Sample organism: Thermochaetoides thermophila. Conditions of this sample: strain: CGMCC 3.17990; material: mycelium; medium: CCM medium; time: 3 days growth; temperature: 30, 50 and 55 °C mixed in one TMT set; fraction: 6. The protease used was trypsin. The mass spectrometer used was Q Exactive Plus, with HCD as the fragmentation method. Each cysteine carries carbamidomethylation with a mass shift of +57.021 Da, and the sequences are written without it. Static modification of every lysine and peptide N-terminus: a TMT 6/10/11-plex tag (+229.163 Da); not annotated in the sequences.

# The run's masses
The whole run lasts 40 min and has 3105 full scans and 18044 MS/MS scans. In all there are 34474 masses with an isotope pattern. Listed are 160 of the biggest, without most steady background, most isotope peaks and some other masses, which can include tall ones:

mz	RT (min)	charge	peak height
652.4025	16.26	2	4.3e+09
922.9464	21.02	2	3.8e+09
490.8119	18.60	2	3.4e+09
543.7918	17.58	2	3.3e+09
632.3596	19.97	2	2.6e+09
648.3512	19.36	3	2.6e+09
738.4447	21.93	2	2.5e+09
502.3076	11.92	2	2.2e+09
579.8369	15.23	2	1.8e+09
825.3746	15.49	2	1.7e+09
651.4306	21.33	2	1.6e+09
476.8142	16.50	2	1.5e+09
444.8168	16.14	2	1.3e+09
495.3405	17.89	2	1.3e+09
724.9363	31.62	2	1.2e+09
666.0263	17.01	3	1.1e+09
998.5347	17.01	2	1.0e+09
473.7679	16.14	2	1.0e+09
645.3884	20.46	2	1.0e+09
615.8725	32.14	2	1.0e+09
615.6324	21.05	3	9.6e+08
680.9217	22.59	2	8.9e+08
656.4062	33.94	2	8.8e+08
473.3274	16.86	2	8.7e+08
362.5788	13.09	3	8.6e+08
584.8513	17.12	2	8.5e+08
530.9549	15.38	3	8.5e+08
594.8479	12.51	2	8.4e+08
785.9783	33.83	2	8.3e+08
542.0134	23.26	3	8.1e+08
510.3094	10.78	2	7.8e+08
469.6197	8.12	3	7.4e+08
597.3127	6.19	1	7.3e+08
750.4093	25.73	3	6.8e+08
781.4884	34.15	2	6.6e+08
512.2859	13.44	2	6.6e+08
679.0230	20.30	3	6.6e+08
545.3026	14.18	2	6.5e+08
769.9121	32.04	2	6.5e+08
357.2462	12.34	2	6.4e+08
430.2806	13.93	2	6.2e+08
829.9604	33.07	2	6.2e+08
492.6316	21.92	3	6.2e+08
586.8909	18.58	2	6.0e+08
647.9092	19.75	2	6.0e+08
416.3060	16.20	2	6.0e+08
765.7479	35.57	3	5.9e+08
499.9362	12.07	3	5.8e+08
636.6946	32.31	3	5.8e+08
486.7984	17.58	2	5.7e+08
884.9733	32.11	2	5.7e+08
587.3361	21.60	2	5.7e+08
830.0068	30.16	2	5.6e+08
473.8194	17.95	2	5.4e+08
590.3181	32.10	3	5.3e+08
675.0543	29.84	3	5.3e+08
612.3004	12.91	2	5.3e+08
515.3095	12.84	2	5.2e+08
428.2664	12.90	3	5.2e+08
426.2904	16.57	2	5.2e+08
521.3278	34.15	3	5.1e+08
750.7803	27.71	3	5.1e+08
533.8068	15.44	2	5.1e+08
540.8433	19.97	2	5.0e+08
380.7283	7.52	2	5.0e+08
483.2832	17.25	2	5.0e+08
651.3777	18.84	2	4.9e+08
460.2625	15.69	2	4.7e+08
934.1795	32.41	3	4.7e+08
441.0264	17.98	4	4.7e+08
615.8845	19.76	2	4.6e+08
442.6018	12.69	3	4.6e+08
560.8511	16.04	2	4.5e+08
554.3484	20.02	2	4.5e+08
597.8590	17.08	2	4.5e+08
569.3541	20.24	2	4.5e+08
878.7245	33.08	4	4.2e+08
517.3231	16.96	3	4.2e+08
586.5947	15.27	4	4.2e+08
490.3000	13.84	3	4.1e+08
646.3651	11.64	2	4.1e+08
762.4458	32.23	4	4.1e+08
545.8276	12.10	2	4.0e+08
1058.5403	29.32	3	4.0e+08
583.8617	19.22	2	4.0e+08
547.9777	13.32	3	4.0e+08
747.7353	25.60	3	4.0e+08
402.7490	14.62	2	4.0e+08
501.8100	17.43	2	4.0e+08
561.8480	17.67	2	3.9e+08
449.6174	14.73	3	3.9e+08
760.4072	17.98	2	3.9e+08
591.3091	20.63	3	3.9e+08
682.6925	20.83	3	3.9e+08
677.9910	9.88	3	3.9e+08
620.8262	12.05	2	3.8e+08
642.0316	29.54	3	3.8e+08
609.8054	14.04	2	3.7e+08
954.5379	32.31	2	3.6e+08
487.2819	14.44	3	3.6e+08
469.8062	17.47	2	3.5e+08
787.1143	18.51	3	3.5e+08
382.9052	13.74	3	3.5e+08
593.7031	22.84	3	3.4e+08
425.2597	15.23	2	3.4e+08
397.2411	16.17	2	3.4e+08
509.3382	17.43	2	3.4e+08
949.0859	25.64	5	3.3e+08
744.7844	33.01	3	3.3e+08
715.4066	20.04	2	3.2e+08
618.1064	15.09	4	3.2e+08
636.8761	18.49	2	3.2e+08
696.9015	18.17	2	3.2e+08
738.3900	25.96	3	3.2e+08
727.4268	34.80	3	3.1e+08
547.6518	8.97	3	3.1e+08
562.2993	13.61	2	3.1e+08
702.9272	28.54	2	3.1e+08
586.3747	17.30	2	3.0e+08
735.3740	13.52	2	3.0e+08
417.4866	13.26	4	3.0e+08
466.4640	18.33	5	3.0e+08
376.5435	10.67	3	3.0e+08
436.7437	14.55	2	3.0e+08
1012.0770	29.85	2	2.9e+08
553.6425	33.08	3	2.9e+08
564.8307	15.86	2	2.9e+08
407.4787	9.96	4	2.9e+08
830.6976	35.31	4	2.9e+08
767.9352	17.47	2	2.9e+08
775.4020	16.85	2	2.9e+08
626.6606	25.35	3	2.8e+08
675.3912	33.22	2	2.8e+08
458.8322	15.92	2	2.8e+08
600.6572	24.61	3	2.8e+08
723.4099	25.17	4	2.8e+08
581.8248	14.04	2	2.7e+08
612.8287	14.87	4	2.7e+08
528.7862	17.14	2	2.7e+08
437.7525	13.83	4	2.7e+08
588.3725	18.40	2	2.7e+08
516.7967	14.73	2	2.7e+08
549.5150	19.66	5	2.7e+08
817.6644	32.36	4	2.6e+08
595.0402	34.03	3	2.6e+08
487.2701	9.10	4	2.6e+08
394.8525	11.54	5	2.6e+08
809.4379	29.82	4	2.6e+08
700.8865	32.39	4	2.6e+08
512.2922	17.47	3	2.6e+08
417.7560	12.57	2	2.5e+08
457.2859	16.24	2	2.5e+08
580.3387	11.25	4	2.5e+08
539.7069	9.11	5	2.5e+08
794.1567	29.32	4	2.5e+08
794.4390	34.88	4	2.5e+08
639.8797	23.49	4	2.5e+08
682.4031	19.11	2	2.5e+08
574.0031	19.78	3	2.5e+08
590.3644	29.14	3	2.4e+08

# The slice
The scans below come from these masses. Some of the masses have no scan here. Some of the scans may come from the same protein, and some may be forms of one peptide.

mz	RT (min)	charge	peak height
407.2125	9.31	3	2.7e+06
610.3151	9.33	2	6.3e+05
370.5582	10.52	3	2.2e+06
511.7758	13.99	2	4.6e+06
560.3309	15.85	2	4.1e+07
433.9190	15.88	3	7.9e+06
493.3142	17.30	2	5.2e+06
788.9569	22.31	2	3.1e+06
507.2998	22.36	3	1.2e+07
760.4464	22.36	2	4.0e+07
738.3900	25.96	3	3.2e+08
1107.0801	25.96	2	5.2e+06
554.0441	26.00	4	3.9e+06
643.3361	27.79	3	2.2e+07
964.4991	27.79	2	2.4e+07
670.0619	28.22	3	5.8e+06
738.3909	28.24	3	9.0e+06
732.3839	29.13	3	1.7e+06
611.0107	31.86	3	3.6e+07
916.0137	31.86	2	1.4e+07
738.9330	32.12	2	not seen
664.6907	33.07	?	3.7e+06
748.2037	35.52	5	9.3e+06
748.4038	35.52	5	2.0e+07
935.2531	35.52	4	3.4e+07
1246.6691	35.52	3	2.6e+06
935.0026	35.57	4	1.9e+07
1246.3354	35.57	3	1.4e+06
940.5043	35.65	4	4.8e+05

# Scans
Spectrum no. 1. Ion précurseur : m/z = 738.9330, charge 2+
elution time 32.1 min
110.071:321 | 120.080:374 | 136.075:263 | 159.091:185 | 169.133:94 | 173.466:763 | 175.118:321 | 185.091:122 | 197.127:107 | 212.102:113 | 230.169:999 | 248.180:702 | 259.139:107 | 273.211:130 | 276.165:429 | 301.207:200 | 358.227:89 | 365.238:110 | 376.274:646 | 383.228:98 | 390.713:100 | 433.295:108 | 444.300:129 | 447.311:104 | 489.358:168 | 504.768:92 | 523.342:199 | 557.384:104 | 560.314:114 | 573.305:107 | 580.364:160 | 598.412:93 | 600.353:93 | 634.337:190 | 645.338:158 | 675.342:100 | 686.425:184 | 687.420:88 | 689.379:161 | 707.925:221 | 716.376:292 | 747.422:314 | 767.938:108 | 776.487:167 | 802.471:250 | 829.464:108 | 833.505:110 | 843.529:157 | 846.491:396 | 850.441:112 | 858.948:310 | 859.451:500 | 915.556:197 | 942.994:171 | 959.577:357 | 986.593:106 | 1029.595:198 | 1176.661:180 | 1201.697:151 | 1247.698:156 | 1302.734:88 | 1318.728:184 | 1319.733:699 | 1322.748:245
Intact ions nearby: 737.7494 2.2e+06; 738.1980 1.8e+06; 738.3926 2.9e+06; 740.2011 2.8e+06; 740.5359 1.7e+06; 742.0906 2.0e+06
Potential peptides:
  AFGELVLIETR [99%]
Interpreted peaks: [(120.080, "F immonium"), (175.118, "y(1)"), (230.169, "whole tag"), (259.139, "y(2)-NH3"), (273.211, "a(1)"), (276.165, "y(2)"), (301.207, "b(1)"), (634.337, "b(4)"), (747.422, "b(5)"), (843.529, "y(7)"), (846.491, "b(6)"), (959.577, "b(7)"), (1029.595, "y(9)"), (1176.661, "y(10)"), (1201.697, "b(9)"), (1302.734, "b(10)")]

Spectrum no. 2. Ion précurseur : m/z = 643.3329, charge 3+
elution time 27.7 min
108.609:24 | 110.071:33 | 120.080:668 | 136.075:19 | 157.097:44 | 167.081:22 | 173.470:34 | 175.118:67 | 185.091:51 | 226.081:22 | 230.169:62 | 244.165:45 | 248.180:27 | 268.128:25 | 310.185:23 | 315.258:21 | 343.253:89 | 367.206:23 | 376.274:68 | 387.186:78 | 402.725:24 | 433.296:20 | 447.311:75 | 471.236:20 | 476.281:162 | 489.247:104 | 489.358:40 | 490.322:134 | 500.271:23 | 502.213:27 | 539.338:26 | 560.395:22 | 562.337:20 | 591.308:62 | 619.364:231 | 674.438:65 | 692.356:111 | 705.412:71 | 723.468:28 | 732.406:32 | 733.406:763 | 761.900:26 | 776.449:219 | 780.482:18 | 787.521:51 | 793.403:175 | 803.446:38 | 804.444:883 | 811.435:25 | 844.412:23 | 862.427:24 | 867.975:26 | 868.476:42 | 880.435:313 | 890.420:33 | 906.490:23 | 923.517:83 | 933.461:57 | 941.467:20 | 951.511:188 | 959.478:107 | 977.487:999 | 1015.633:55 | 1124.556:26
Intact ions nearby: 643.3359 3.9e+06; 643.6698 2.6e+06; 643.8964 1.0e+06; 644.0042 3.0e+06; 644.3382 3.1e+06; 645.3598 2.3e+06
Potential peptides:
  LFENAFPSTTDTTVR [99%]
Interpreted peaks: [(120.080, "F immonium"), (157.097, "internal PS-CO"), (167.081, "internal PS-H2O"), (175.118, "y(1)"), (185.091, "internal PS"), (230.169, "whole tag"), (315.258, "a(1)"), (343.253, "b(1)"), (387.186, "internal PSTT"), (476.281, "y(4)"), (489.247, "y(9)++"), (490.322, "b(2)"), (502.213, "internal PSTTD"), (591.308, "y(5)"), (619.364, "b(3)"), (692.356, "y(6)"), (705.412, "a(4)"), (733.406, "b(4)"), (776.449, "a(5)"), (793.403, "y(7)"), (804.444, "b(5)"), (862.427, "y(8)-H2O"), (880.435, "y(8)"), (923.517, "a(6)"), (951.511, "b(6)"), (959.478, "y(9)-H2O"), (977.487, "y(9)"), (1124.556, "y(10)")]

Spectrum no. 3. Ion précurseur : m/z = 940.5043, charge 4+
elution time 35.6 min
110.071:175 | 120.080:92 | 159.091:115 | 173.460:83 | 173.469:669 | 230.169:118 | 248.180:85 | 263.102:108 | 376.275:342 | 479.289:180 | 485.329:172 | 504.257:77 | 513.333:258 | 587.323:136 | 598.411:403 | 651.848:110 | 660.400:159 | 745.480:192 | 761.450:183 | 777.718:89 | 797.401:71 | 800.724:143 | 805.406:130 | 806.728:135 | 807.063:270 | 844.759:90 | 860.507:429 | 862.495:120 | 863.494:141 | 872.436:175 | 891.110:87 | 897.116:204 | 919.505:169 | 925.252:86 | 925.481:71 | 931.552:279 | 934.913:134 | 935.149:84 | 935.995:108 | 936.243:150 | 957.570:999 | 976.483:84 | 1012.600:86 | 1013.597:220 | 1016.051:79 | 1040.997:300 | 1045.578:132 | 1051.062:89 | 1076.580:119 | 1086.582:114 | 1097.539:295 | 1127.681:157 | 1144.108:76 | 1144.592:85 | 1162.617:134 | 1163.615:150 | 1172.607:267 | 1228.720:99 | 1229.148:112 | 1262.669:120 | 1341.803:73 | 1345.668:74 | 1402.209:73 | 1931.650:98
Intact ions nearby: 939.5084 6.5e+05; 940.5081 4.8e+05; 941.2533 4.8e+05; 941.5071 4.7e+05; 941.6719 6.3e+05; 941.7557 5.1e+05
Potential peptides: not identified

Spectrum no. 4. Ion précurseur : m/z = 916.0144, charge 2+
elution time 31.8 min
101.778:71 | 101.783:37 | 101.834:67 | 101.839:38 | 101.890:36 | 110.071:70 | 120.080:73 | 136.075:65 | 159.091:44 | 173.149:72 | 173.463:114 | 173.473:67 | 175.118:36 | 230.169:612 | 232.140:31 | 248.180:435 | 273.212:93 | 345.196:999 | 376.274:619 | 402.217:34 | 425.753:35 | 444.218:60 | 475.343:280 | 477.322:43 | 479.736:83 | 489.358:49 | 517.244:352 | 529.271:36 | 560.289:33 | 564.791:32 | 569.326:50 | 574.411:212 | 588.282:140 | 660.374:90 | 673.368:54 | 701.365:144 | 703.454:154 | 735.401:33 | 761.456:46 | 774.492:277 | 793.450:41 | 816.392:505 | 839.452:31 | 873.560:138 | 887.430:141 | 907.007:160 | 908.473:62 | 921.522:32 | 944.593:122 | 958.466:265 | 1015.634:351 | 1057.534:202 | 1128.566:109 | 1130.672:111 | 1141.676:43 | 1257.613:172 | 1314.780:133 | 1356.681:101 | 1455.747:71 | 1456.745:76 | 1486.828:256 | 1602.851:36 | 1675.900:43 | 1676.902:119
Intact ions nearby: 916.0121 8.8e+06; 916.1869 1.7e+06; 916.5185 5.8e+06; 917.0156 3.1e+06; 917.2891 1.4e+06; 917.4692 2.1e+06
Potential peptides:
  N[+0.9840]GDAIDAAVAEVVK [99%]
Interpreted peaks: [(230.169, "whole tag"), (345.196, "b(1)"), (376.274, "y(1)"), (402.217, "b(2)"), (475.343, "y(2)"), (517.244, "b(3)"), (560.289, "a(4)"), (574.411, "y(3)"), (588.282, "b(4)"), (673.368, "a(5)"), (701.365, "b(5)"), (703.454, "y(4)"), (735.401, "y(13)-NH3++"), (774.492, "y(5)"), (816.392, "b(6)"), (873.560, "y(6)"), (887.430, "b(7)"), (907.007, "p-H2O++"), (944.593, "y(7)"), (958.466, "b(8)"), (1015.634, "y(8)"), (1057.534, "b(9)"), (1128.566, "b(10)"), (1257.613, "b(11)"), (1314.780, "y(11)"), (1356.681, "b(12)"), (1455.747, "b(13)"), (1456.745, "b(13) isotope"), (1486.828, "y(13)")]

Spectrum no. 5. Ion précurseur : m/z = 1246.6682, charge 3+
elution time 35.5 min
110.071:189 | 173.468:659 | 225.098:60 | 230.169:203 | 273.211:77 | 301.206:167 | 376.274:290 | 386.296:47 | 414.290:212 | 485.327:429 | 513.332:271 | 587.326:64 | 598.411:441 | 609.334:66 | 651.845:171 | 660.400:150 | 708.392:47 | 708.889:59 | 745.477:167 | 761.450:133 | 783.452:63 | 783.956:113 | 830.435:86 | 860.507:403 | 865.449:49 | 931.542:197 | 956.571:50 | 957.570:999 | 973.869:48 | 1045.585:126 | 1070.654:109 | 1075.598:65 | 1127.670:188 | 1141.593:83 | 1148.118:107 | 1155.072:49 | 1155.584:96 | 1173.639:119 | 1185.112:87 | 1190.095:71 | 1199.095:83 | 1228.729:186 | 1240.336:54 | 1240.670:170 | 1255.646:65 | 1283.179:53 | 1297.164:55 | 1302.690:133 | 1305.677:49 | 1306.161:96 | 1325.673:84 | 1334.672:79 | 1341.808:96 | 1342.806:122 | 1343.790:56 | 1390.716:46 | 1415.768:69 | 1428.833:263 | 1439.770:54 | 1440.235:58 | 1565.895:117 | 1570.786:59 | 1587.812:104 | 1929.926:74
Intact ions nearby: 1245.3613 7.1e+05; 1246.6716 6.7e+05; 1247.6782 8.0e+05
Potential peptides:
  AIAIFDANQELGDAAAEELHSLTGLPVTFHK selected as M+1 [99%]
Interpreted peaks: [(110.071, "H immonium"), (225.098, "internal HS"), (230.169, "whole tag"), (273.211, "a(1)"), (301.206, "b(1)"), (376.274, "y(1)"), (386.296, "a(2)"), (414.290, "b(2)"), (485.327, "b(3)"), (513.332, "y(2)"), (598.411, "b(4)"), (660.400, "y(3)"), (745.477, "b(5)"), (761.450, "y(4)"), (783.452, "y(12)++"), (783.956, "y(12)++ isotope"), (860.507, "b(6)"), (931.542, "b(7)"), (957.570, "y(6)"), (1045.585, "b(8)"), (1070.654, "y(7)"), (1075.598, "y(18)++"), (1127.670, "y(8)"), (1155.072, "b(20)++"), (1155.584, "b(20)++ isotope"), (1173.639, "b(9)"), (1190.095, "b(21)-NH3++"), (1228.729, "y(9)"), (1240.336, "p-H2O+++"), (1240.670, "p-H2O+++ isotope"), (1302.690, "b(10)"), (1325.673, "b(24)-NH3++"), (1341.808, "y(10)"), (1342.806, "y(10) isotope"), (1390.716, "b(25)++"), (1415.768, "b(11)"), (1428.833, "y(11)"), (1565.895, "y(12)"), (1570.786, "b(13)-NH3"), (1587.812, "b(13)")]

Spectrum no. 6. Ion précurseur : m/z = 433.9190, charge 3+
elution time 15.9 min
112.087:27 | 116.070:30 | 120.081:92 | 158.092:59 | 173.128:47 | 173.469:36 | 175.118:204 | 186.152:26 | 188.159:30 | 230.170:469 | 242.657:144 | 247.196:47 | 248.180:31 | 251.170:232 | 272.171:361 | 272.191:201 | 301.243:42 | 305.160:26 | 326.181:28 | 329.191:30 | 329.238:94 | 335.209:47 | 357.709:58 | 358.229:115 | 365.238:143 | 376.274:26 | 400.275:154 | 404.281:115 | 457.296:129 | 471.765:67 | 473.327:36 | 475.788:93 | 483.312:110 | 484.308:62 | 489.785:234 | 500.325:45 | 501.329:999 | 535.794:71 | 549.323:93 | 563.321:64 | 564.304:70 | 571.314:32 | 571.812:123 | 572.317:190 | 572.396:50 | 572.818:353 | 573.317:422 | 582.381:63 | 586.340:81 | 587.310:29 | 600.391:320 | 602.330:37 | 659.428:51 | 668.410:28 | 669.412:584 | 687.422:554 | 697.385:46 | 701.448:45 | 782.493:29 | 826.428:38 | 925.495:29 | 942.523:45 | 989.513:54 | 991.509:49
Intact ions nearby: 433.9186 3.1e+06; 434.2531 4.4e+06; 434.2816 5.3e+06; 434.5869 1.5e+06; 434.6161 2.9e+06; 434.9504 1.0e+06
Potential peptides: unassigned

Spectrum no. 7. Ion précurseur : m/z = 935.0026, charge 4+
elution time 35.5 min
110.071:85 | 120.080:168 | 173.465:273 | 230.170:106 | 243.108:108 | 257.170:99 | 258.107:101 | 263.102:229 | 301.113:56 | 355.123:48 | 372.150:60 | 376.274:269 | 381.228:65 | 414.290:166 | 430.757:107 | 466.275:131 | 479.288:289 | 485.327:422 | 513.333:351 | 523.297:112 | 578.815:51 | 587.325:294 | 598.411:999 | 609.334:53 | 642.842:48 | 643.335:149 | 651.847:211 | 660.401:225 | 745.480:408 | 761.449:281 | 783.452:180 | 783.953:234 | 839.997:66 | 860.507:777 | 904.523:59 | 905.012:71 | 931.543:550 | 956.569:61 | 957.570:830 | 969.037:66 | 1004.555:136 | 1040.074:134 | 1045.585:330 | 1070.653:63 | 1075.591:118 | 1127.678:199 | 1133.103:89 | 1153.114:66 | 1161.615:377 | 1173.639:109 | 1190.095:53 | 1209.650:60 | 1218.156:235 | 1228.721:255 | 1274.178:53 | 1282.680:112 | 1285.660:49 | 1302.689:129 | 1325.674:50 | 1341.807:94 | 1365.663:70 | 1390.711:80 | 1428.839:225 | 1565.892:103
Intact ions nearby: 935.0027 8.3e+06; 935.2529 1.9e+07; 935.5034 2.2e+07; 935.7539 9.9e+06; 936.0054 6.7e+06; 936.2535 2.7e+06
Potential peptides:
  AIAIFDANQELGDAAAEELHSLTGLPVTFHK [99%]
Interpreted peaks: [(110.071, "H immonium"), (120.080, "F immonium"), (230.170, "whole tag"), (243.108, "internal NQ"), (257.170, "y(2)++"), (258.107, "internal QE"), (263.102, "internal FD"), (301.113, "internal DAN"), (372.150, "internal NQE"), (376.274, "y(1)"), (381.228, "y(4)++"), (414.290, "b(2)"), (479.288, "y(6)++"), (485.327, "b(3)"), (513.333, "y(2)"), (598.411, "b(4)"), (660.401, "y(3)"), (745.480, "b(5)"), (761.449, "y(4)"), (783.452, "y(12)++"), (783.953, "y(12)++ isotope"), (839.997, "y(13)++"), (860.507, "b(6)"), (904.523, "y(14)++"), (931.543, "b(7)"), (957.570, "y(6)"), (969.037, "y(15)++"), (1004.555, "y(16)++"), (1040.074, "y(17)++"), (1045.585, "b(8)"), (1070.653, "y(7)"), (1075.591, "y(18)++"), (1127.678, "y(8)"), (1133.103, "y(19)++"), (1161.615, "y(20)++"), (1173.639, "b(9)"), (1209.650, "y(21)-NH3++"), (1218.156, "y(21)++"), (1228.721, "y(9)"), (1282.680, "y(22)++"), (1285.660, "b(10)-NH3"), (1302.689, "b(10)"), (1341.807, "y(10)"), (1390.711, "b(25)++"), (1428.839, "y(11)"), (1565.892, "y(12)")]

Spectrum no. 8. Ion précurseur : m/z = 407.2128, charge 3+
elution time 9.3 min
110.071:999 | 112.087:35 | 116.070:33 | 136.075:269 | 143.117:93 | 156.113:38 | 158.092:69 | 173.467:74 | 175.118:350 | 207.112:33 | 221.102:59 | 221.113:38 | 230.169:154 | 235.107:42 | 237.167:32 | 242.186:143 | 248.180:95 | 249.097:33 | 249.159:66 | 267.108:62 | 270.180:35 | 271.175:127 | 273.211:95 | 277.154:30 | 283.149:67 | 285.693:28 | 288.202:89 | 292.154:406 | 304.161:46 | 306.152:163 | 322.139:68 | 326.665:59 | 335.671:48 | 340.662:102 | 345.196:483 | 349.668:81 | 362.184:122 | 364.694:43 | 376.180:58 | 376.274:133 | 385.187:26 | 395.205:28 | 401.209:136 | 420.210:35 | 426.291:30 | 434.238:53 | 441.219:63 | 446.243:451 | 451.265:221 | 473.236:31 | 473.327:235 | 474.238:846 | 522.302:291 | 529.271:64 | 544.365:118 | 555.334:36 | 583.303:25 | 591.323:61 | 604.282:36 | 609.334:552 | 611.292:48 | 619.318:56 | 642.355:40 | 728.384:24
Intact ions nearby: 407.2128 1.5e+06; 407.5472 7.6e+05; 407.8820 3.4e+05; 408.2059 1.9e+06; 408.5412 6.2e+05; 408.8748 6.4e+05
Potential peptides:
  DQ[+0.9840]HSAYLR [99%]
Interpreted peaks: [(110.071, "H immonium"), (112.087, "R-NH3 immonium"), (136.075, "Y immonium"), (158.092, "y(1)-NH3"), (175.118, "y(1)"), (207.112, "internal AY-CO"), (230.169, "whole tag"), (235.107, "internal AY"), (249.159, "internal YL-CO"), (267.108, "internal Q[+0.9840]H"), (271.175, "y(2)-NH3"), (277.154, "internal YL"), (288.202, "y(2)"), (306.152, "b(3)++"), (322.139, "internal SAY"), (340.662, "b(4)-H2O++"), (345.196, "b(1)"), (349.668, "b(4)++"), (364.694, "y(6)-H2O++"), (376.180, "b(5)-H2O++"), (385.187, "b(5)++"), (401.209, "p-H2O+++"), (434.238, "y(3)-NH3"), (446.243, "a(2)"), (451.265, "y(3)"), (474.238, "b(2)"), (522.302, "y(4)"), (583.303, "a(3)"), (591.323, "y(5)-H2O"), (609.334, "y(5)"), (611.292, "b(3)"), (728.384, "y(6)-H2O")]

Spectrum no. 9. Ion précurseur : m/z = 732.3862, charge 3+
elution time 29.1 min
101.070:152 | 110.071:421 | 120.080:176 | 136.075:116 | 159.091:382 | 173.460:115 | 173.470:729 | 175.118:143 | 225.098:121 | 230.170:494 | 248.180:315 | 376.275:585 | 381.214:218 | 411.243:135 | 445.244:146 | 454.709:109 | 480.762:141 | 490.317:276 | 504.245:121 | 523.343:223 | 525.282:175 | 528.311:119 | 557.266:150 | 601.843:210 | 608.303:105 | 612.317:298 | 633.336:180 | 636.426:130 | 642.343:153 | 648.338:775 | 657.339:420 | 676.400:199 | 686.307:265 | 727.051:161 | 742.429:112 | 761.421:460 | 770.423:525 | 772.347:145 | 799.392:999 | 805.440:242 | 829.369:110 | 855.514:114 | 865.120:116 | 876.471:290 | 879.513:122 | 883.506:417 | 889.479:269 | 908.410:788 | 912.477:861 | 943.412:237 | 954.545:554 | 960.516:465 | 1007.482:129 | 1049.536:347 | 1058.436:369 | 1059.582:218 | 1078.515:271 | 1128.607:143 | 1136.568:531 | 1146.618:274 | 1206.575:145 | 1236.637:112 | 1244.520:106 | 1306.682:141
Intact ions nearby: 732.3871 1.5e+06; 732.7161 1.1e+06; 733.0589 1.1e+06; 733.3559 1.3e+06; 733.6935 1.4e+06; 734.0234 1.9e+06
Potential peptides:
  STTEIQAVSHIIEEN[-17.0265]GVR [70%]
Interpreted peaks: [(101.070, "Q immonium"), (110.071, "H immonium"), (175.118, "y(1)"), (230.170, "whole tag"), (557.266, "y(5)"), (633.336, "b(10)-H2O++"), (642.343, "b(10)++"), (648.338, "b(4)"), (686.307, "y(6)"), (761.421, "b(5)"), (799.392, "y(7)"), (889.479, "b(6)"), (912.477, "y(8)"), (960.516, "b(7)"), (1049.536, "y(9)"), (1059.582, "b(8)"), (1128.607, "b(9)-H2O"), (1136.568, "y(10)"), (1146.618, "b(9)"), (1306.682, "y(12)")]

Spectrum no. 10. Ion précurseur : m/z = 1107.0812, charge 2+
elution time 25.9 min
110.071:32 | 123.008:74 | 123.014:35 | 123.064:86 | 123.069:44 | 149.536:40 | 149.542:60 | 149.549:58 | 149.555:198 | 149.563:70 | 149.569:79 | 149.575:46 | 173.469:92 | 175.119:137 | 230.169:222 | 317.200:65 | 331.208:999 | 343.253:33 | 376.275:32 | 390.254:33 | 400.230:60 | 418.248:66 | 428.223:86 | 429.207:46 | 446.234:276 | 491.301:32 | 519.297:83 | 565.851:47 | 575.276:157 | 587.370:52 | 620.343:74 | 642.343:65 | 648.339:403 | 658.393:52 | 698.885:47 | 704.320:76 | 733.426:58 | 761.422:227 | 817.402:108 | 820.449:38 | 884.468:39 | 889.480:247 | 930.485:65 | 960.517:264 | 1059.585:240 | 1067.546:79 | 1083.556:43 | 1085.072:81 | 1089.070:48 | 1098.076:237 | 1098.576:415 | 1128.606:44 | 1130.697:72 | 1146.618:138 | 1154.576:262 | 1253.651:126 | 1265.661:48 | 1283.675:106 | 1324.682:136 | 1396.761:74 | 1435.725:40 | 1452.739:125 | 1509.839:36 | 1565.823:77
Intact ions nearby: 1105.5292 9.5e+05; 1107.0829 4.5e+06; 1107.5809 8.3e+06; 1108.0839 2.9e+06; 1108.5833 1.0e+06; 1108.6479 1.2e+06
Potential peptides:
  STTEIQAVSHIIEEN[+0.9840]GVR [99%]
Interpreted peaks: [(110.071, "H immonium"), (175.119, "y(1)"), (230.169, "whole tag"), (317.200, "b(1)"), (331.208, "y(3)"), (390.254, "a(2)"), (418.248, "b(2)"), (428.223, "y(4)-H2O"), (429.207, "y(4)-NH3"), (446.234, "y(4)"), (491.301, "a(3)"), (519.297, "b(3)"), (575.276, "y(5)"), (620.343, "a(4)"), (642.343, "b(10)++"), (648.339, "b(4)"), (698.885, "b(11)++"), (704.320, "y(6)"), (733.426, "a(5)"), (761.422, "b(5)"), (817.402, "y(7)"), (884.468, "b(14)++"), (889.480, "b(6)"), (930.485, "y(8)"), (960.517, "b(7)"), (1059.585, "b(8)"), (1067.546, "y(9)"), (1098.076, "p-H2O++"), (1098.576, "p-NH3++"), (1128.606, "b(9)-H2O"), (1146.618, "b(9)"), (1154.576, "y(10)"), (1253.651, "y(11)"), (1265.661, "b(10)-H2O"), (1283.675, "b(10)"), (1324.682, "y(12)"), (1396.761, "b(11)"), (1435.725, "y(13)-NH3"), (1452.739, "y(13)"), (1509.839, "b(12)"), (1565.823, "y(14)")]

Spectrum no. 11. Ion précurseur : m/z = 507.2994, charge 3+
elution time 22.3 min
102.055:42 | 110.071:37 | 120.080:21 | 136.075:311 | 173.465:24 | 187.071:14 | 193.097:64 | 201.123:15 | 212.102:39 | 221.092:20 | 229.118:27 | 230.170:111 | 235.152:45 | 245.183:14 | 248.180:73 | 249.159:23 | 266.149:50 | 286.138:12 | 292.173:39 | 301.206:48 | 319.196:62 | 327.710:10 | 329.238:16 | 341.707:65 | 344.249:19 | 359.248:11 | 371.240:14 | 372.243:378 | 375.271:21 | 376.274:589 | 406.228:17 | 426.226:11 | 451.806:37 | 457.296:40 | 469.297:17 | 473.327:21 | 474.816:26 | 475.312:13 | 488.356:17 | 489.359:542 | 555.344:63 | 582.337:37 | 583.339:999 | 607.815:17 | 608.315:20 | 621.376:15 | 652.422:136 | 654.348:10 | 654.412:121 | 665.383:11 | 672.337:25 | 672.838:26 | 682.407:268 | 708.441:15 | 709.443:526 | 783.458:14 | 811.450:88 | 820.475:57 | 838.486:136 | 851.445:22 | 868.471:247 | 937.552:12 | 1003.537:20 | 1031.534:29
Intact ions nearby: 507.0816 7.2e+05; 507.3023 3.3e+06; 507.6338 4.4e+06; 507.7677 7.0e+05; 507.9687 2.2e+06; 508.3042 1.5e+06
Potential peptides:
  AAPNVEGYLK [99%]
Interpreted peaks: [(102.055, "E immonium"), (136.075, "Y immonium"), (187.071, "internal EG"), (193.097, "internal GY-CO"), (201.123, "internal VE-CO"), (212.102, "internal PN"), (221.092, "internal GY"), (229.118, "internal VE"), (230.170, "whole tag"), (245.183, "y(2)++"), (286.138, "internal VEG"), (301.206, "b(1)"), (344.249, "a(2)"), (359.248, "y(1)-NH3"), (372.243, "b(2)"), (376.274, "y(1)"), (469.297, "b(3)"), (489.359, "y(2)"), (555.344, "a(4)"), (583.339, "b(4)"), (652.422, "y(3)"), (654.412, "a(5)"), (665.383, "b(5)-NH3"), (682.407, "b(5)"), (709.443, "y(4)"), (783.458, "a(6)"), (811.450, "b(6)"), (820.475, "y(5)-H2O"), (838.486, "y(5)"), (851.445, "b(7)-NH3"), (868.471, "b(7)"), (937.552, "y(6)"), (1003.537, "a(8)"), (1031.534, "b(8)")]

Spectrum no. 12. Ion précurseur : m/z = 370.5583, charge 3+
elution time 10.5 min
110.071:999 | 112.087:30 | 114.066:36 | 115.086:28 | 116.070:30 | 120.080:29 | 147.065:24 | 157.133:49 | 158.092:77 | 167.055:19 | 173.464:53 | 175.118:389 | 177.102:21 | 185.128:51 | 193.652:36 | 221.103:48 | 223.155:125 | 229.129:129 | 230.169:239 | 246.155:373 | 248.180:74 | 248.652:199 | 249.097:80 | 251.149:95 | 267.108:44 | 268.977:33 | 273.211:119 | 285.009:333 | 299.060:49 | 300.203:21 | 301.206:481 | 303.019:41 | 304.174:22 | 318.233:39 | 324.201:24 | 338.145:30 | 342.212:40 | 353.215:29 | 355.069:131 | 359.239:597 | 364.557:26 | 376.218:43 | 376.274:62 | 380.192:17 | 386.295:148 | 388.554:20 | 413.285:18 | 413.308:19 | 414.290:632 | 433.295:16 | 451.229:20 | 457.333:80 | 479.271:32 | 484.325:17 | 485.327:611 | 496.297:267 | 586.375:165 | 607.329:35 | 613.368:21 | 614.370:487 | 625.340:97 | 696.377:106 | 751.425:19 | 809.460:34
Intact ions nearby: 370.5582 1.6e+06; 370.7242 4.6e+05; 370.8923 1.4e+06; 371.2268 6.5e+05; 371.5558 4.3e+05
Potential peptides:
  AIAEHIAR [99%]
Interpreted peaks: [(110.071, "H immonium"), (112.087, "R-NH3 immonium"), (157.133, "internal IA-CO"), (158.092, "y(1)-NH3"), (175.118, "y(1)"), (185.128, "internal IA"), (223.155, "internal HI-CO"), (229.129, "y(2)-NH3"), (230.169, "whole tag"), (246.155, "y(2)"), (248.652, "y(4)++"), (249.097, "internal EH-H2O"), (251.149, "internal HI"), (267.108, "internal EH"), (273.211, "a(1)"), (301.206, "b(1)"), (338.145, "internal AEH"), (342.212, "y(3)-NH3"), (359.239, "y(3)"), (364.557, "p-H2O+++"), (376.218, "b(5)++"), (380.192, "internal EHI"), (386.295, "a(2)"), (414.290, "b(2)"), (451.229, "internal IAEH"), (457.333, "a(3)"), (479.271, "y(4)-NH3"), (485.327, "b(3)"), (496.297, "y(4)"), (586.375, "a(4)"), (607.329, "y(5)-H2O"), (614.370, "b(4)"), (625.340, "y(5)"), (696.377, "y(6)"), (751.425, "b(5)"), (809.460, "y(7)")]

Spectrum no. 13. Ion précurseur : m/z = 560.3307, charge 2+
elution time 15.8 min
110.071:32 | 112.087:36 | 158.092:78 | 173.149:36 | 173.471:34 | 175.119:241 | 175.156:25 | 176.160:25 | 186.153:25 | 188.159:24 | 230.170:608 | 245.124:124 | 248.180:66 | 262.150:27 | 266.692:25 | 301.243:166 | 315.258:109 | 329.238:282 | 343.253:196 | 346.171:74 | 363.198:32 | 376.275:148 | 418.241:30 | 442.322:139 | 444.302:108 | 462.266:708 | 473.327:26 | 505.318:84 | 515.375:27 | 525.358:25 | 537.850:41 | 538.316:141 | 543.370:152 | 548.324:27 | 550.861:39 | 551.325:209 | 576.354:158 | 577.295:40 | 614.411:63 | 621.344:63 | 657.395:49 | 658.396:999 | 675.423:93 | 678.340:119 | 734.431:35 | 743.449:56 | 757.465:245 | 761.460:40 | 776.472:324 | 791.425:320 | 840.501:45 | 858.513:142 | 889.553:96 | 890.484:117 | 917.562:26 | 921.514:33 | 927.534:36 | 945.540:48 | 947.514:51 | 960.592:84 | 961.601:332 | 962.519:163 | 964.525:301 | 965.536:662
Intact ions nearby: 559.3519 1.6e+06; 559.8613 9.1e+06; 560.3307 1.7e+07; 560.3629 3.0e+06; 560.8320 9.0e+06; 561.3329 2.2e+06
Potential peptides:
  VITDVTSR [99%]
Interpreted peaks: [(112.087, "R-NH3 immonium"), (158.092, "y(1)-NH3"), (175.119, "y(1)"), (230.170, "whole tag"), (245.124, "y(2)-NH3"), (262.150, "y(2)"), (301.243, "a(1)"), (329.238, "b(1)"), (346.171, "y(3)-NH3"), (363.198, "y(3)"), (442.322, "b(2)"), (462.266, "y(4)"), (515.375, "a(3)"), (525.358, "b(3)-H2O"), (543.370, "b(3)"), (551.325, "p-H2O++"), (577.295, "y(5)"), (658.396, "b(4)"), (678.340, "y(6)"), (757.465, "b(5)"), (791.425, "y(7)"), (840.501, "b(6)-H2O"), (858.513, "b(6)"), (927.534, "b(7)-H2O"), (945.540, "b(7)")]

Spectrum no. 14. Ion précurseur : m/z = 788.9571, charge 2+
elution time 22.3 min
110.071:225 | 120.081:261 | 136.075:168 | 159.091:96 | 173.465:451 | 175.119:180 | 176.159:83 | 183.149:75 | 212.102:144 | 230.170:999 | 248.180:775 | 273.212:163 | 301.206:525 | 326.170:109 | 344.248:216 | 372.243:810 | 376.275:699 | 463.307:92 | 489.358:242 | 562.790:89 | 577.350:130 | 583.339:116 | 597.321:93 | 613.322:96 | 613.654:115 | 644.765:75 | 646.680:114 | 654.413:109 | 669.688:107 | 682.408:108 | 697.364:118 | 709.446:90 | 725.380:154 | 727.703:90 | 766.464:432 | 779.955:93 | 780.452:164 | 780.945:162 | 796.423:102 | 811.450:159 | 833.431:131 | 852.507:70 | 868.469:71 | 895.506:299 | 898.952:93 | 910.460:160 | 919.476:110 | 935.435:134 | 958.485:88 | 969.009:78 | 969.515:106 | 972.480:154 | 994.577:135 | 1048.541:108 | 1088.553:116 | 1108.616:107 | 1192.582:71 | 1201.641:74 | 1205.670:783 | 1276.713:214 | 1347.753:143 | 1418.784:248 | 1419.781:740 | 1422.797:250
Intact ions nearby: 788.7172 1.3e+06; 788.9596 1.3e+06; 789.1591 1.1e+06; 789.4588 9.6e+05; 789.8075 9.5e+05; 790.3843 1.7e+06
Potential peptides: no peptide assigned

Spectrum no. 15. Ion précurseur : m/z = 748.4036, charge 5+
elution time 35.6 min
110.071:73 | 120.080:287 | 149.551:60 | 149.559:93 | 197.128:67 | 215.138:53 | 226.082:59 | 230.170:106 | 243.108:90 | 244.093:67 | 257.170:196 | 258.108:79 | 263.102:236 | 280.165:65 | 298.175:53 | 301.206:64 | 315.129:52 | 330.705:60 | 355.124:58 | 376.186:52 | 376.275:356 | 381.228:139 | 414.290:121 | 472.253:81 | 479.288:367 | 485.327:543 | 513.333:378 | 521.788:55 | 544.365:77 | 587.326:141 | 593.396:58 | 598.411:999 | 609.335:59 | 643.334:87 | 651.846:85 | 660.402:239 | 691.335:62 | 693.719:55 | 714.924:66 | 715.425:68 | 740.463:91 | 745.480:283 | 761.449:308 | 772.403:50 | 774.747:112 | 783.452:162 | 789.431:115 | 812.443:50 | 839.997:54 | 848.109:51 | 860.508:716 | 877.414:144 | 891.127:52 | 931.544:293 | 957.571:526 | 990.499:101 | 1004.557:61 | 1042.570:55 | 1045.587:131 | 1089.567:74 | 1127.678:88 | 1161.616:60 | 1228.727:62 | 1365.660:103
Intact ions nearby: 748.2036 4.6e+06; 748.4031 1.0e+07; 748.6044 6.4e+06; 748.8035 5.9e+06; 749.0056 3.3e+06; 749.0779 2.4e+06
Potential peptides:
  AIAIFDANQELGDAAAEELHSLTGLPVTFHK selected as M+1 [99%]
Interpreted peaks: [(110.071, "H immonium"), (120.080, "F immonium"), (197.128, "internal PV"), (215.138, "internal LT"), (230.170, "whole tag"), (243.108, "internal NQ"), (244.093, "internal GDA"), (257.170, "y(2)++"), (258.108, "internal QE"), (263.102, "internal FD"), (280.165, "internal PVT-H2O"), (298.175, "internal PVT"), (301.206, "b(1)"), (315.129, "internal GDAA"), (330.705, "y(3)++"), (376.186, "internal IFD"), (376.275, "y(1)"), (381.228, "y(4)++"), (414.290, "b(2)"), (479.288, "y(6)++"), (485.327, "b(3)"), (513.333, "y(2)"), (598.411, "b(4)"), (660.402, "y(3)"), (693.719, "y(17)+++"), (714.924, "y(11)++"), (715.425, "y(11)++ isotope"), (745.480, "b(5)"), (761.449, "y(4)"), (774.747, "y(20)+++"), (783.452, "y(12)++"), (812.443, "y(21)+++"), (839.997, "y(13)++"), (860.508, "b(6)"), (931.544, "b(7)"), (957.571, "y(6)"), (1004.557, "y(16)++"), (1045.587, "b(8)"), (1127.678, "y(8)"), (1161.616, "y(20)++"), (1228.727, "y(9)")]

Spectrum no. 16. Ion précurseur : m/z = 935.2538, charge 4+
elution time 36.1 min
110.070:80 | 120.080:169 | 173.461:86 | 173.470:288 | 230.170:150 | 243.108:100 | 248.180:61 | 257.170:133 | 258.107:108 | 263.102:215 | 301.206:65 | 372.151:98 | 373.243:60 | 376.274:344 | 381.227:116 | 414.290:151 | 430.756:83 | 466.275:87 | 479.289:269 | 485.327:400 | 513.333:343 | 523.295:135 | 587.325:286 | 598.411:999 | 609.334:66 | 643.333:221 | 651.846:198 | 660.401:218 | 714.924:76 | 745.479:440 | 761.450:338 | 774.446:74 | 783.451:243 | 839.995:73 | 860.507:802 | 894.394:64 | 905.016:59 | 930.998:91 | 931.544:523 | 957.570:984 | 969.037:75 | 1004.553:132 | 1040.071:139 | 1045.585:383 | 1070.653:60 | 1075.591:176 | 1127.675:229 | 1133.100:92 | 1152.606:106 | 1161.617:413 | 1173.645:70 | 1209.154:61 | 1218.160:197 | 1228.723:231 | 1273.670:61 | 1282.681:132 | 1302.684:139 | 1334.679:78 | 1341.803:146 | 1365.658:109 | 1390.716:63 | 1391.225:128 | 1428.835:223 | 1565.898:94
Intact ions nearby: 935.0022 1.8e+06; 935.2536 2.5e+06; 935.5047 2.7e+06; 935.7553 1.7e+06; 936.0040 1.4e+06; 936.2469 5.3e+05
Potential peptides:
  AIAIFDANQELGDAAAEELHSLTGLPVTFHK selected as M+1 [99%]
Interpreted peaks: [(110.070, "H immonium"), (120.080, "F immonium"), (230.170, "whole tag"), (243.108, "internal NQ"), (257.170, "y(2)++"), (258.107, "internal QE"), (263.102, "internal FD"), (301.206, "b(1)"), (372.151, "internal NQE"), (376.274, "y(1)"), (381.227, "y(4)++"), (414.290, "b(2)"), (479.289, "y(6)++"), (485.327, "b(3)"), (513.333, "y(2)"), (598.411, "b(4)"), (660.401, "y(3)"), (714.924, "y(11)++"), (745.479, "b(5)"), (761.450, "y(4)"), (774.446, "y(12)-H2O++"), (783.451, "y(12)++"), (839.995, "y(13)++"), (860.507, "b(6)"), (931.544, "b(7)"), (957.570, "y(6)"), (969.037, "y(15)++"), (1004.553, "y(16)++"), (1040.071, "y(17)++"), (1045.585, "b(8)"), (1070.653, "y(7)"), (1075.591, "y(18)++"), (1127.675, "y(8)"), (1133.100, "y(19)++"), (1152.606, "y(20)-H2O++"), (1161.617, "y(20)++"), (1173.645, "b(9)"), (1209.154, "y(21)-H2O++"), (1218.160, "y(21)++"), (1228.723, "y(9)"), (1273.670, "y(22)-H2O++"), (1282.681, "y(22)++"), (1302.684, "b(10)"), (1341.803, "y(10)"), (1390.716, "b(25)++"), (1391.225, "b(25)++ isotope"), (1428.835, "y(11)"), (1565.898, "y(12)")]

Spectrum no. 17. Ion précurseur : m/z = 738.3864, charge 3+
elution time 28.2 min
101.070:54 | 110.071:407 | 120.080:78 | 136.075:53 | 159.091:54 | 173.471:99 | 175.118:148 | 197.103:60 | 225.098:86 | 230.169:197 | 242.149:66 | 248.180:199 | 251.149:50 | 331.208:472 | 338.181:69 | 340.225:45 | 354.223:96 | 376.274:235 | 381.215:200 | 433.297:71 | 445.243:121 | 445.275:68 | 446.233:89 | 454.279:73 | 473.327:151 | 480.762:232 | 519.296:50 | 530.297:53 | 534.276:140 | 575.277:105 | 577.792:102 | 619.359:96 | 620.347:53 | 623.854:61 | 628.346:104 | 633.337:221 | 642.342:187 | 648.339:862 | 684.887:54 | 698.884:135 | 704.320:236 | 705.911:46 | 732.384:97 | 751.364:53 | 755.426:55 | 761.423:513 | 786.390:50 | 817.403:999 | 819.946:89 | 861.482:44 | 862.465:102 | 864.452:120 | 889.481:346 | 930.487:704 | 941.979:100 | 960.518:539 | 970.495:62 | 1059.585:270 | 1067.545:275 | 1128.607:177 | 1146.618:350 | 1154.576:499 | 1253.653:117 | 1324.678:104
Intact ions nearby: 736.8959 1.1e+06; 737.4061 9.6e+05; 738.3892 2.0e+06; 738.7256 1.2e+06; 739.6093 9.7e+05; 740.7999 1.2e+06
Same neutral mass as scan 10, in a different charge state, but 2 min later. The peaks in common include scan 10's y(5), y(6), y(7), y(8), y(9), y(10), y(11) and y(12).
Potential peptides:
  STTEIQAVSHIIEEN[+0.9840]GVR [90%]
Interpreted peaks: [(101.070, "Q immonium"), (110.071, "H immonium"), (175.118, "y(1)"), (197.103, "internal SH-CO"), (225.098, "internal SH"), (230.169, "whole tag"), (242.149, "internal IQ"), (251.149, "internal HI"), (331.208, "y(3)"), (338.181, "internal SHI"), (446.233, "y(4)"), (519.296, "b(3)"), (534.276, "y(9)++"), (575.277, "y(5)"), (577.792, "y(10)++"), (620.347, "a(4)"), (633.337, "b(10)-H2O++"), (642.342, "b(10)++"), (648.339, "b(4)"), (698.884, "b(11)++"), (704.320, "y(6)"), (732.384, "p-H2O+++"), (755.426, "b(12)++"), (761.423, "b(5)"), (817.403, "y(7)"), (819.946, "b(13)++"), (861.482, "a(6)"), (889.481, "b(6)"), (930.487, "y(8)"), (941.979, "b(15)++"), (960.518, "b(7)"), (970.495, "b(16)++"), (1059.585, "b(8)"), (1067.545, "y(9)"), (1128.607, "b(9)-H2O"), (1146.618, "b(9)"), (1154.576, "y(10)"), (1253.653, "y(11)"), (1324.678, "y(12)")]

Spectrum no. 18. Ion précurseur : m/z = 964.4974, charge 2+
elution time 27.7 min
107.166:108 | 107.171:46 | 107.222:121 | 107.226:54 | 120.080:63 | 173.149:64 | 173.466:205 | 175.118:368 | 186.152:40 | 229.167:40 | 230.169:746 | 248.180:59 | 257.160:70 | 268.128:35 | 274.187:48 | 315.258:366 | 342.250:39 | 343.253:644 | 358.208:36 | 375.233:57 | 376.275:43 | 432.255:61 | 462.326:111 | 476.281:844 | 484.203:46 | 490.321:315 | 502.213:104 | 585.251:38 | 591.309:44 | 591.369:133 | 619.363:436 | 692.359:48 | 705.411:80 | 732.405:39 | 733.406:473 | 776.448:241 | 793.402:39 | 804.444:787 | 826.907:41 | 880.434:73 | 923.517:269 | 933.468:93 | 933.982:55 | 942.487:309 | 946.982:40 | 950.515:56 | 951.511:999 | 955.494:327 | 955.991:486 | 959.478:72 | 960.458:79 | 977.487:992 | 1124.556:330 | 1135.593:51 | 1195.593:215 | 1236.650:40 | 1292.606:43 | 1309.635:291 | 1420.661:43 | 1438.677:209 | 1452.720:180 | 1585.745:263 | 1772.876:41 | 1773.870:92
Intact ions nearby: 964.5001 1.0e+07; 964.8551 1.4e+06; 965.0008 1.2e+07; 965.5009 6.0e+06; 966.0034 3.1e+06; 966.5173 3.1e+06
Same neutral mass as scan 2, at another charge and at about the same time. Recurring here: scan 2's y(1), y(4), y(5), y(6), y(7), y(8), y(9) and y(10).
Potential peptides:
  LFENAFPSTTDTTVR [99%]
Interpreted peaks: [(120.080, "F immonium"), (175.118, "y(1)"), (230.169, "whole tag"), (257.160, "y(2)-NH3"), (274.187, "y(2)"), (315.258, "a(1)"), (343.253, "b(1)"), (358.208, "y(3)-NH3"), (375.233, "y(3)"), (462.326, "a(2)"), (476.281, "y(4)"), (490.321, "b(2)"), (502.213, "internal PSTTD"), (591.309, "y(5)"), (591.369, "a(3)"), (619.363, "b(3)"), (692.359, "y(6)"), (705.411, "a(4)"), (733.406, "b(4)"), (776.448, "a(5)"), (793.402, "y(7)"), (804.444, "b(5)"), (880.434, "y(8)"), (923.517, "a(6)"), (951.511, "b(6)"), (955.494, "p-H2O++"), (955.991, "p-NH3++"), (959.478, "y(9)-H2O"), (960.458, "y(9)-NH3"), (977.487, "y(9)"), (1124.556, "y(10)"), (1135.593, "b(8)"), (1195.593, "y(11)"), (1236.650, "b(9)"), (1292.606, "y(12)-NH3"), (1309.635, "y(12)"), (1420.661, "y(13)-H2O"), (1438.677, "y(13)"), (1452.720, "b(11)"), (1585.745, "y(14)")]

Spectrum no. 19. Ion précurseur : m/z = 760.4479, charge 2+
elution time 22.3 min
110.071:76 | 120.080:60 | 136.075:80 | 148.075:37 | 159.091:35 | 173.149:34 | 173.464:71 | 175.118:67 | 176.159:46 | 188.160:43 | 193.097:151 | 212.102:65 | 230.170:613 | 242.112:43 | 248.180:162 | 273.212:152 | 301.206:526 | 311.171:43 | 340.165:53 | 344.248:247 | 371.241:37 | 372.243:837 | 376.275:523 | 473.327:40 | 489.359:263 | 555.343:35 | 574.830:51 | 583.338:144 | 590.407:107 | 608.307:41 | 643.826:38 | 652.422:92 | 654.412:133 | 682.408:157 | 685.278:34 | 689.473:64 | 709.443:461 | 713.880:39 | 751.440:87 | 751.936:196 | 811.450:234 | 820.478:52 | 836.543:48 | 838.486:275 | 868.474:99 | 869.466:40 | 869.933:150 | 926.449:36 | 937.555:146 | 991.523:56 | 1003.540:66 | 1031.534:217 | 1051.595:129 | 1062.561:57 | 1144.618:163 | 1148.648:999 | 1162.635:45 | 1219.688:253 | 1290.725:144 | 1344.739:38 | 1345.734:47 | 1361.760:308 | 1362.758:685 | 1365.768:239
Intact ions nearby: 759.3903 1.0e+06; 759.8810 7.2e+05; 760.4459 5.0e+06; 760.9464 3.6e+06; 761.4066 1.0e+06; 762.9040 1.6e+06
Same neutral mass as scan 11, in a different charge state and at about the same time. The peaks in common include that scan's b(7), b(8), y(1), y(2), y(3), y(4), y(5) and y(6).
Potential peptides:
  AAPNVEGYLK [99%]
Interpreted peaks: [(136.075, "Y immonium"), (212.102, "internal PN"), (230.170, "whole tag"), (273.212, "a(1)"), (301.206, "b(1)"), (311.171, "internal PNV"), (344.248, "a(2)"), (372.243, "b(2)"), (376.275, "y(1)"), (489.359, "y(2)"), (555.343, "a(4)"), (574.830, "y(8)++"), (583.338, "b(4)"), (652.422, "y(3)"), (654.412, "a(5)"), (682.408, "b(5)"), (709.443, "y(4)"), (751.440, "p-H2O++"), (751.936, "p-NH3++"), (811.450, "b(6)"), (820.478, "y(5)-H2O"), (838.486, "y(5)"), (868.474, "b(7)"), (937.555, "y(6)"), (1003.540, "a(8)"), (1031.534, "b(8)"), (1051.595, "y(7)"), (1144.618, "b(9)"), (1148.648, "y(8)"), (1219.688, "y(9)")]

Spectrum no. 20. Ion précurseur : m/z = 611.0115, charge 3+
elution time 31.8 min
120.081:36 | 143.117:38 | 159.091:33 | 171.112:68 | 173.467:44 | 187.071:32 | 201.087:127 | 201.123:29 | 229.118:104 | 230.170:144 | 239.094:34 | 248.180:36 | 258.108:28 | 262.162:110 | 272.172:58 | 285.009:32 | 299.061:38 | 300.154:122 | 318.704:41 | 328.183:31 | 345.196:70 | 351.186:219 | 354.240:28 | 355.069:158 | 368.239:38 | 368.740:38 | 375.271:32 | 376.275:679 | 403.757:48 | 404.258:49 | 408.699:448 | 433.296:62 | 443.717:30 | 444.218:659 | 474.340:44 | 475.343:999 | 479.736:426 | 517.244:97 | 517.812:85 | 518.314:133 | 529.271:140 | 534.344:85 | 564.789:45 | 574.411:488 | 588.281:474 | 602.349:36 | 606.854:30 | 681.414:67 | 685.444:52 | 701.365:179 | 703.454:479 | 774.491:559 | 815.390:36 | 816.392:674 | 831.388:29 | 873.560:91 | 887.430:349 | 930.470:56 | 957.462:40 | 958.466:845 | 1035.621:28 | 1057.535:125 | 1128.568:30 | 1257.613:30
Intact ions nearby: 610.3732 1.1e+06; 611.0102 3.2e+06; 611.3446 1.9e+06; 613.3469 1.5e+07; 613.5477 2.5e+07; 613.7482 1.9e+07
Same neutral mass as scan 4, in a different charge state and at about the same time. The peaks in common include scan 4's b(10), b(11), y(1), y(2), y(3), y(4), y(5) and y(6).
Potential peptides:
  N[+0.9840]GDAIDAAVAEVVK [99%]
Interpreted peaks: [(143.117, "internal AV-CO"), (171.112, "internal AV"), (187.071, "internal DA"), (201.087, "internal AE"), (201.123, "internal ID-CO"), (229.118, "internal ID"), (230.170, "whole tag"), (258.108, "internal DAA"), (300.154, "internal DAI"), (328.183, "internal EVV"), (345.196, "b(1)"), (376.275, "y(1)"), (475.343, "y(2)"), (517.244, "b(3)"), (574.411, "y(3)"), (588.281, "b(4)"), (685.444, "y(4)-H2O"), (701.365, "b(5)"), (703.454, "y(4)"), (774.491, "y(5)"), (816.392, "b(6)"), (873.560, "y(6)"), (887.430, "b(7)"), (930.470, "a(8)"), (958.466, "b(8)"), (1057.535, "b(9)"), (1128.568, "b(10)"), (1257.613, "b(11)")]

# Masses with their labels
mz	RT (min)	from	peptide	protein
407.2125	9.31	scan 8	DQ[+0.9840]HSAYLR	Putative GTP binding protein (G0RZ49)
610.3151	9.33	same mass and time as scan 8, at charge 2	DQ[+0.9840]HSAYLR	Putative GTP binding protein (G0RZ49)
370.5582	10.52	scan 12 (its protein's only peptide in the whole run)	AIAEHIAR	Long-chain-alcohol oxidase (G0S2U9) (rests on one peptide)
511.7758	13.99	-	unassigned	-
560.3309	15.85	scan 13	VITDVTSR	DUF1237 domain-containing protein (G0S635)
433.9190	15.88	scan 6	unassigned	-
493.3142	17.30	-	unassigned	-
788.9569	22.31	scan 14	unassigned	-
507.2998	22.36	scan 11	AAPNVEGYLK	Glutathione S-transferase-like protein (G0S391)
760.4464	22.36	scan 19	AAPNVEGYLK	Glutathione S-transferase-like protein (G0S391)
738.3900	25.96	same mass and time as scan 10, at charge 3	STTEIQAVSHIIEEN[+0.9840]GVR	Putative GTP binding protein (G0RZ49)
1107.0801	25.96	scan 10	STTEIQAVSHIIEEN[+0.9840]GVR	Putative GTP binding protein (G0RZ49)
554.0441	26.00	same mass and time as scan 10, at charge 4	STTEIQAVSHIIEEN[+0.9840]GVR	Putative GTP binding protein (G0RZ49)
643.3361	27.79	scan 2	LFENAFPSTTDTTVR	DUF1237 domain-containing protein (G0S635)
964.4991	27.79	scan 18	LFENAFPSTTDTTVR	DUF1237 domain-containing protein (G0S635)
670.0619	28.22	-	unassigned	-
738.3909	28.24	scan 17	STTEIQAVSHIIEEN[+0.9840]GVR	Putative GTP binding protein (G0RZ49)
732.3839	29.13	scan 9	STTEIQAVSHIIEEN[-17.0265]GVR (uncertain)	Putative GTP binding protein (G0RZ49), if the peptide is right
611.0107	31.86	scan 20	N[+0.9840]GDAIDAAVAEVVK	Uncharacterized protein (G0S908)
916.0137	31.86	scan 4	N[+0.9840]GDAIDAAVAEVVK	Uncharacterized protein (G0S908)
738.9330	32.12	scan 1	AFGELVLIETR	Glutathione S-transferase-like protein (G0S391)
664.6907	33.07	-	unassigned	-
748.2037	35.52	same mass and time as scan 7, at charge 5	AIAIFDANQELGDAAAEELHSLTGLPVTFHK	Uncharacterized protein (G0S908)
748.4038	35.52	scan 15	AIAIFDANQELGDAAAEELHSLTGLPVTFHK selected as M+1	Uncharacterized protein (G0S908)
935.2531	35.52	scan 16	AIAIFDANQELGDAAAEELHSLTGLPVTFHK selected as M+1	Uncharacterized protein (G0S908)
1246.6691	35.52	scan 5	AIAIFDANQELGDAAAEELHSLTGLPVTFHK selected as M+1	Uncharacterized protein (G0S908)
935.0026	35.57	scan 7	AIAIFDANQELGDAAAEELHSLTGLPVTFHK	Uncharacterized protein (G0S908)
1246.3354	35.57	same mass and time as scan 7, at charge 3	AIAIFDANQELGDAAAEELHSLTGLPVTFHK	Uncharacterized protein (G0S908)
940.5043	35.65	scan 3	unassigned	-

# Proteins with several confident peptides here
- Scans 1, 11 and 19: 2 peptides of Glutathione S-transferase-like protein (CTHT_0020140, G0S391, Chaetomium thermophilum). These scans cover residues 189-198 and 209-219 of its 222 residues.
- Scans 2, 13 and 18: 2 peptides of DUF1237 domain-containing protein (CTHT_0034030, G0S635, Chaetomium thermophilum). These scans cover residues 84-91 and 100-114 of its 555 residues.
- Scans 4, 5, 7, 15, 16 and 20: 2 peptides of Uncharacterized protein (CTHT_0044120, G0S908, Chaetomium thermophilum). These scans cover residues 112-142 and 147-160 of its 334 residues.
- Scans 8, 10 and 17: 2 peptides of Putative GTP binding protein (CTHT_0001700, G0RZ49, Chaetomium thermophilum). These scans cover residues 74-91 and 121-128 of its 343 residues. Scan 9 may belong here too.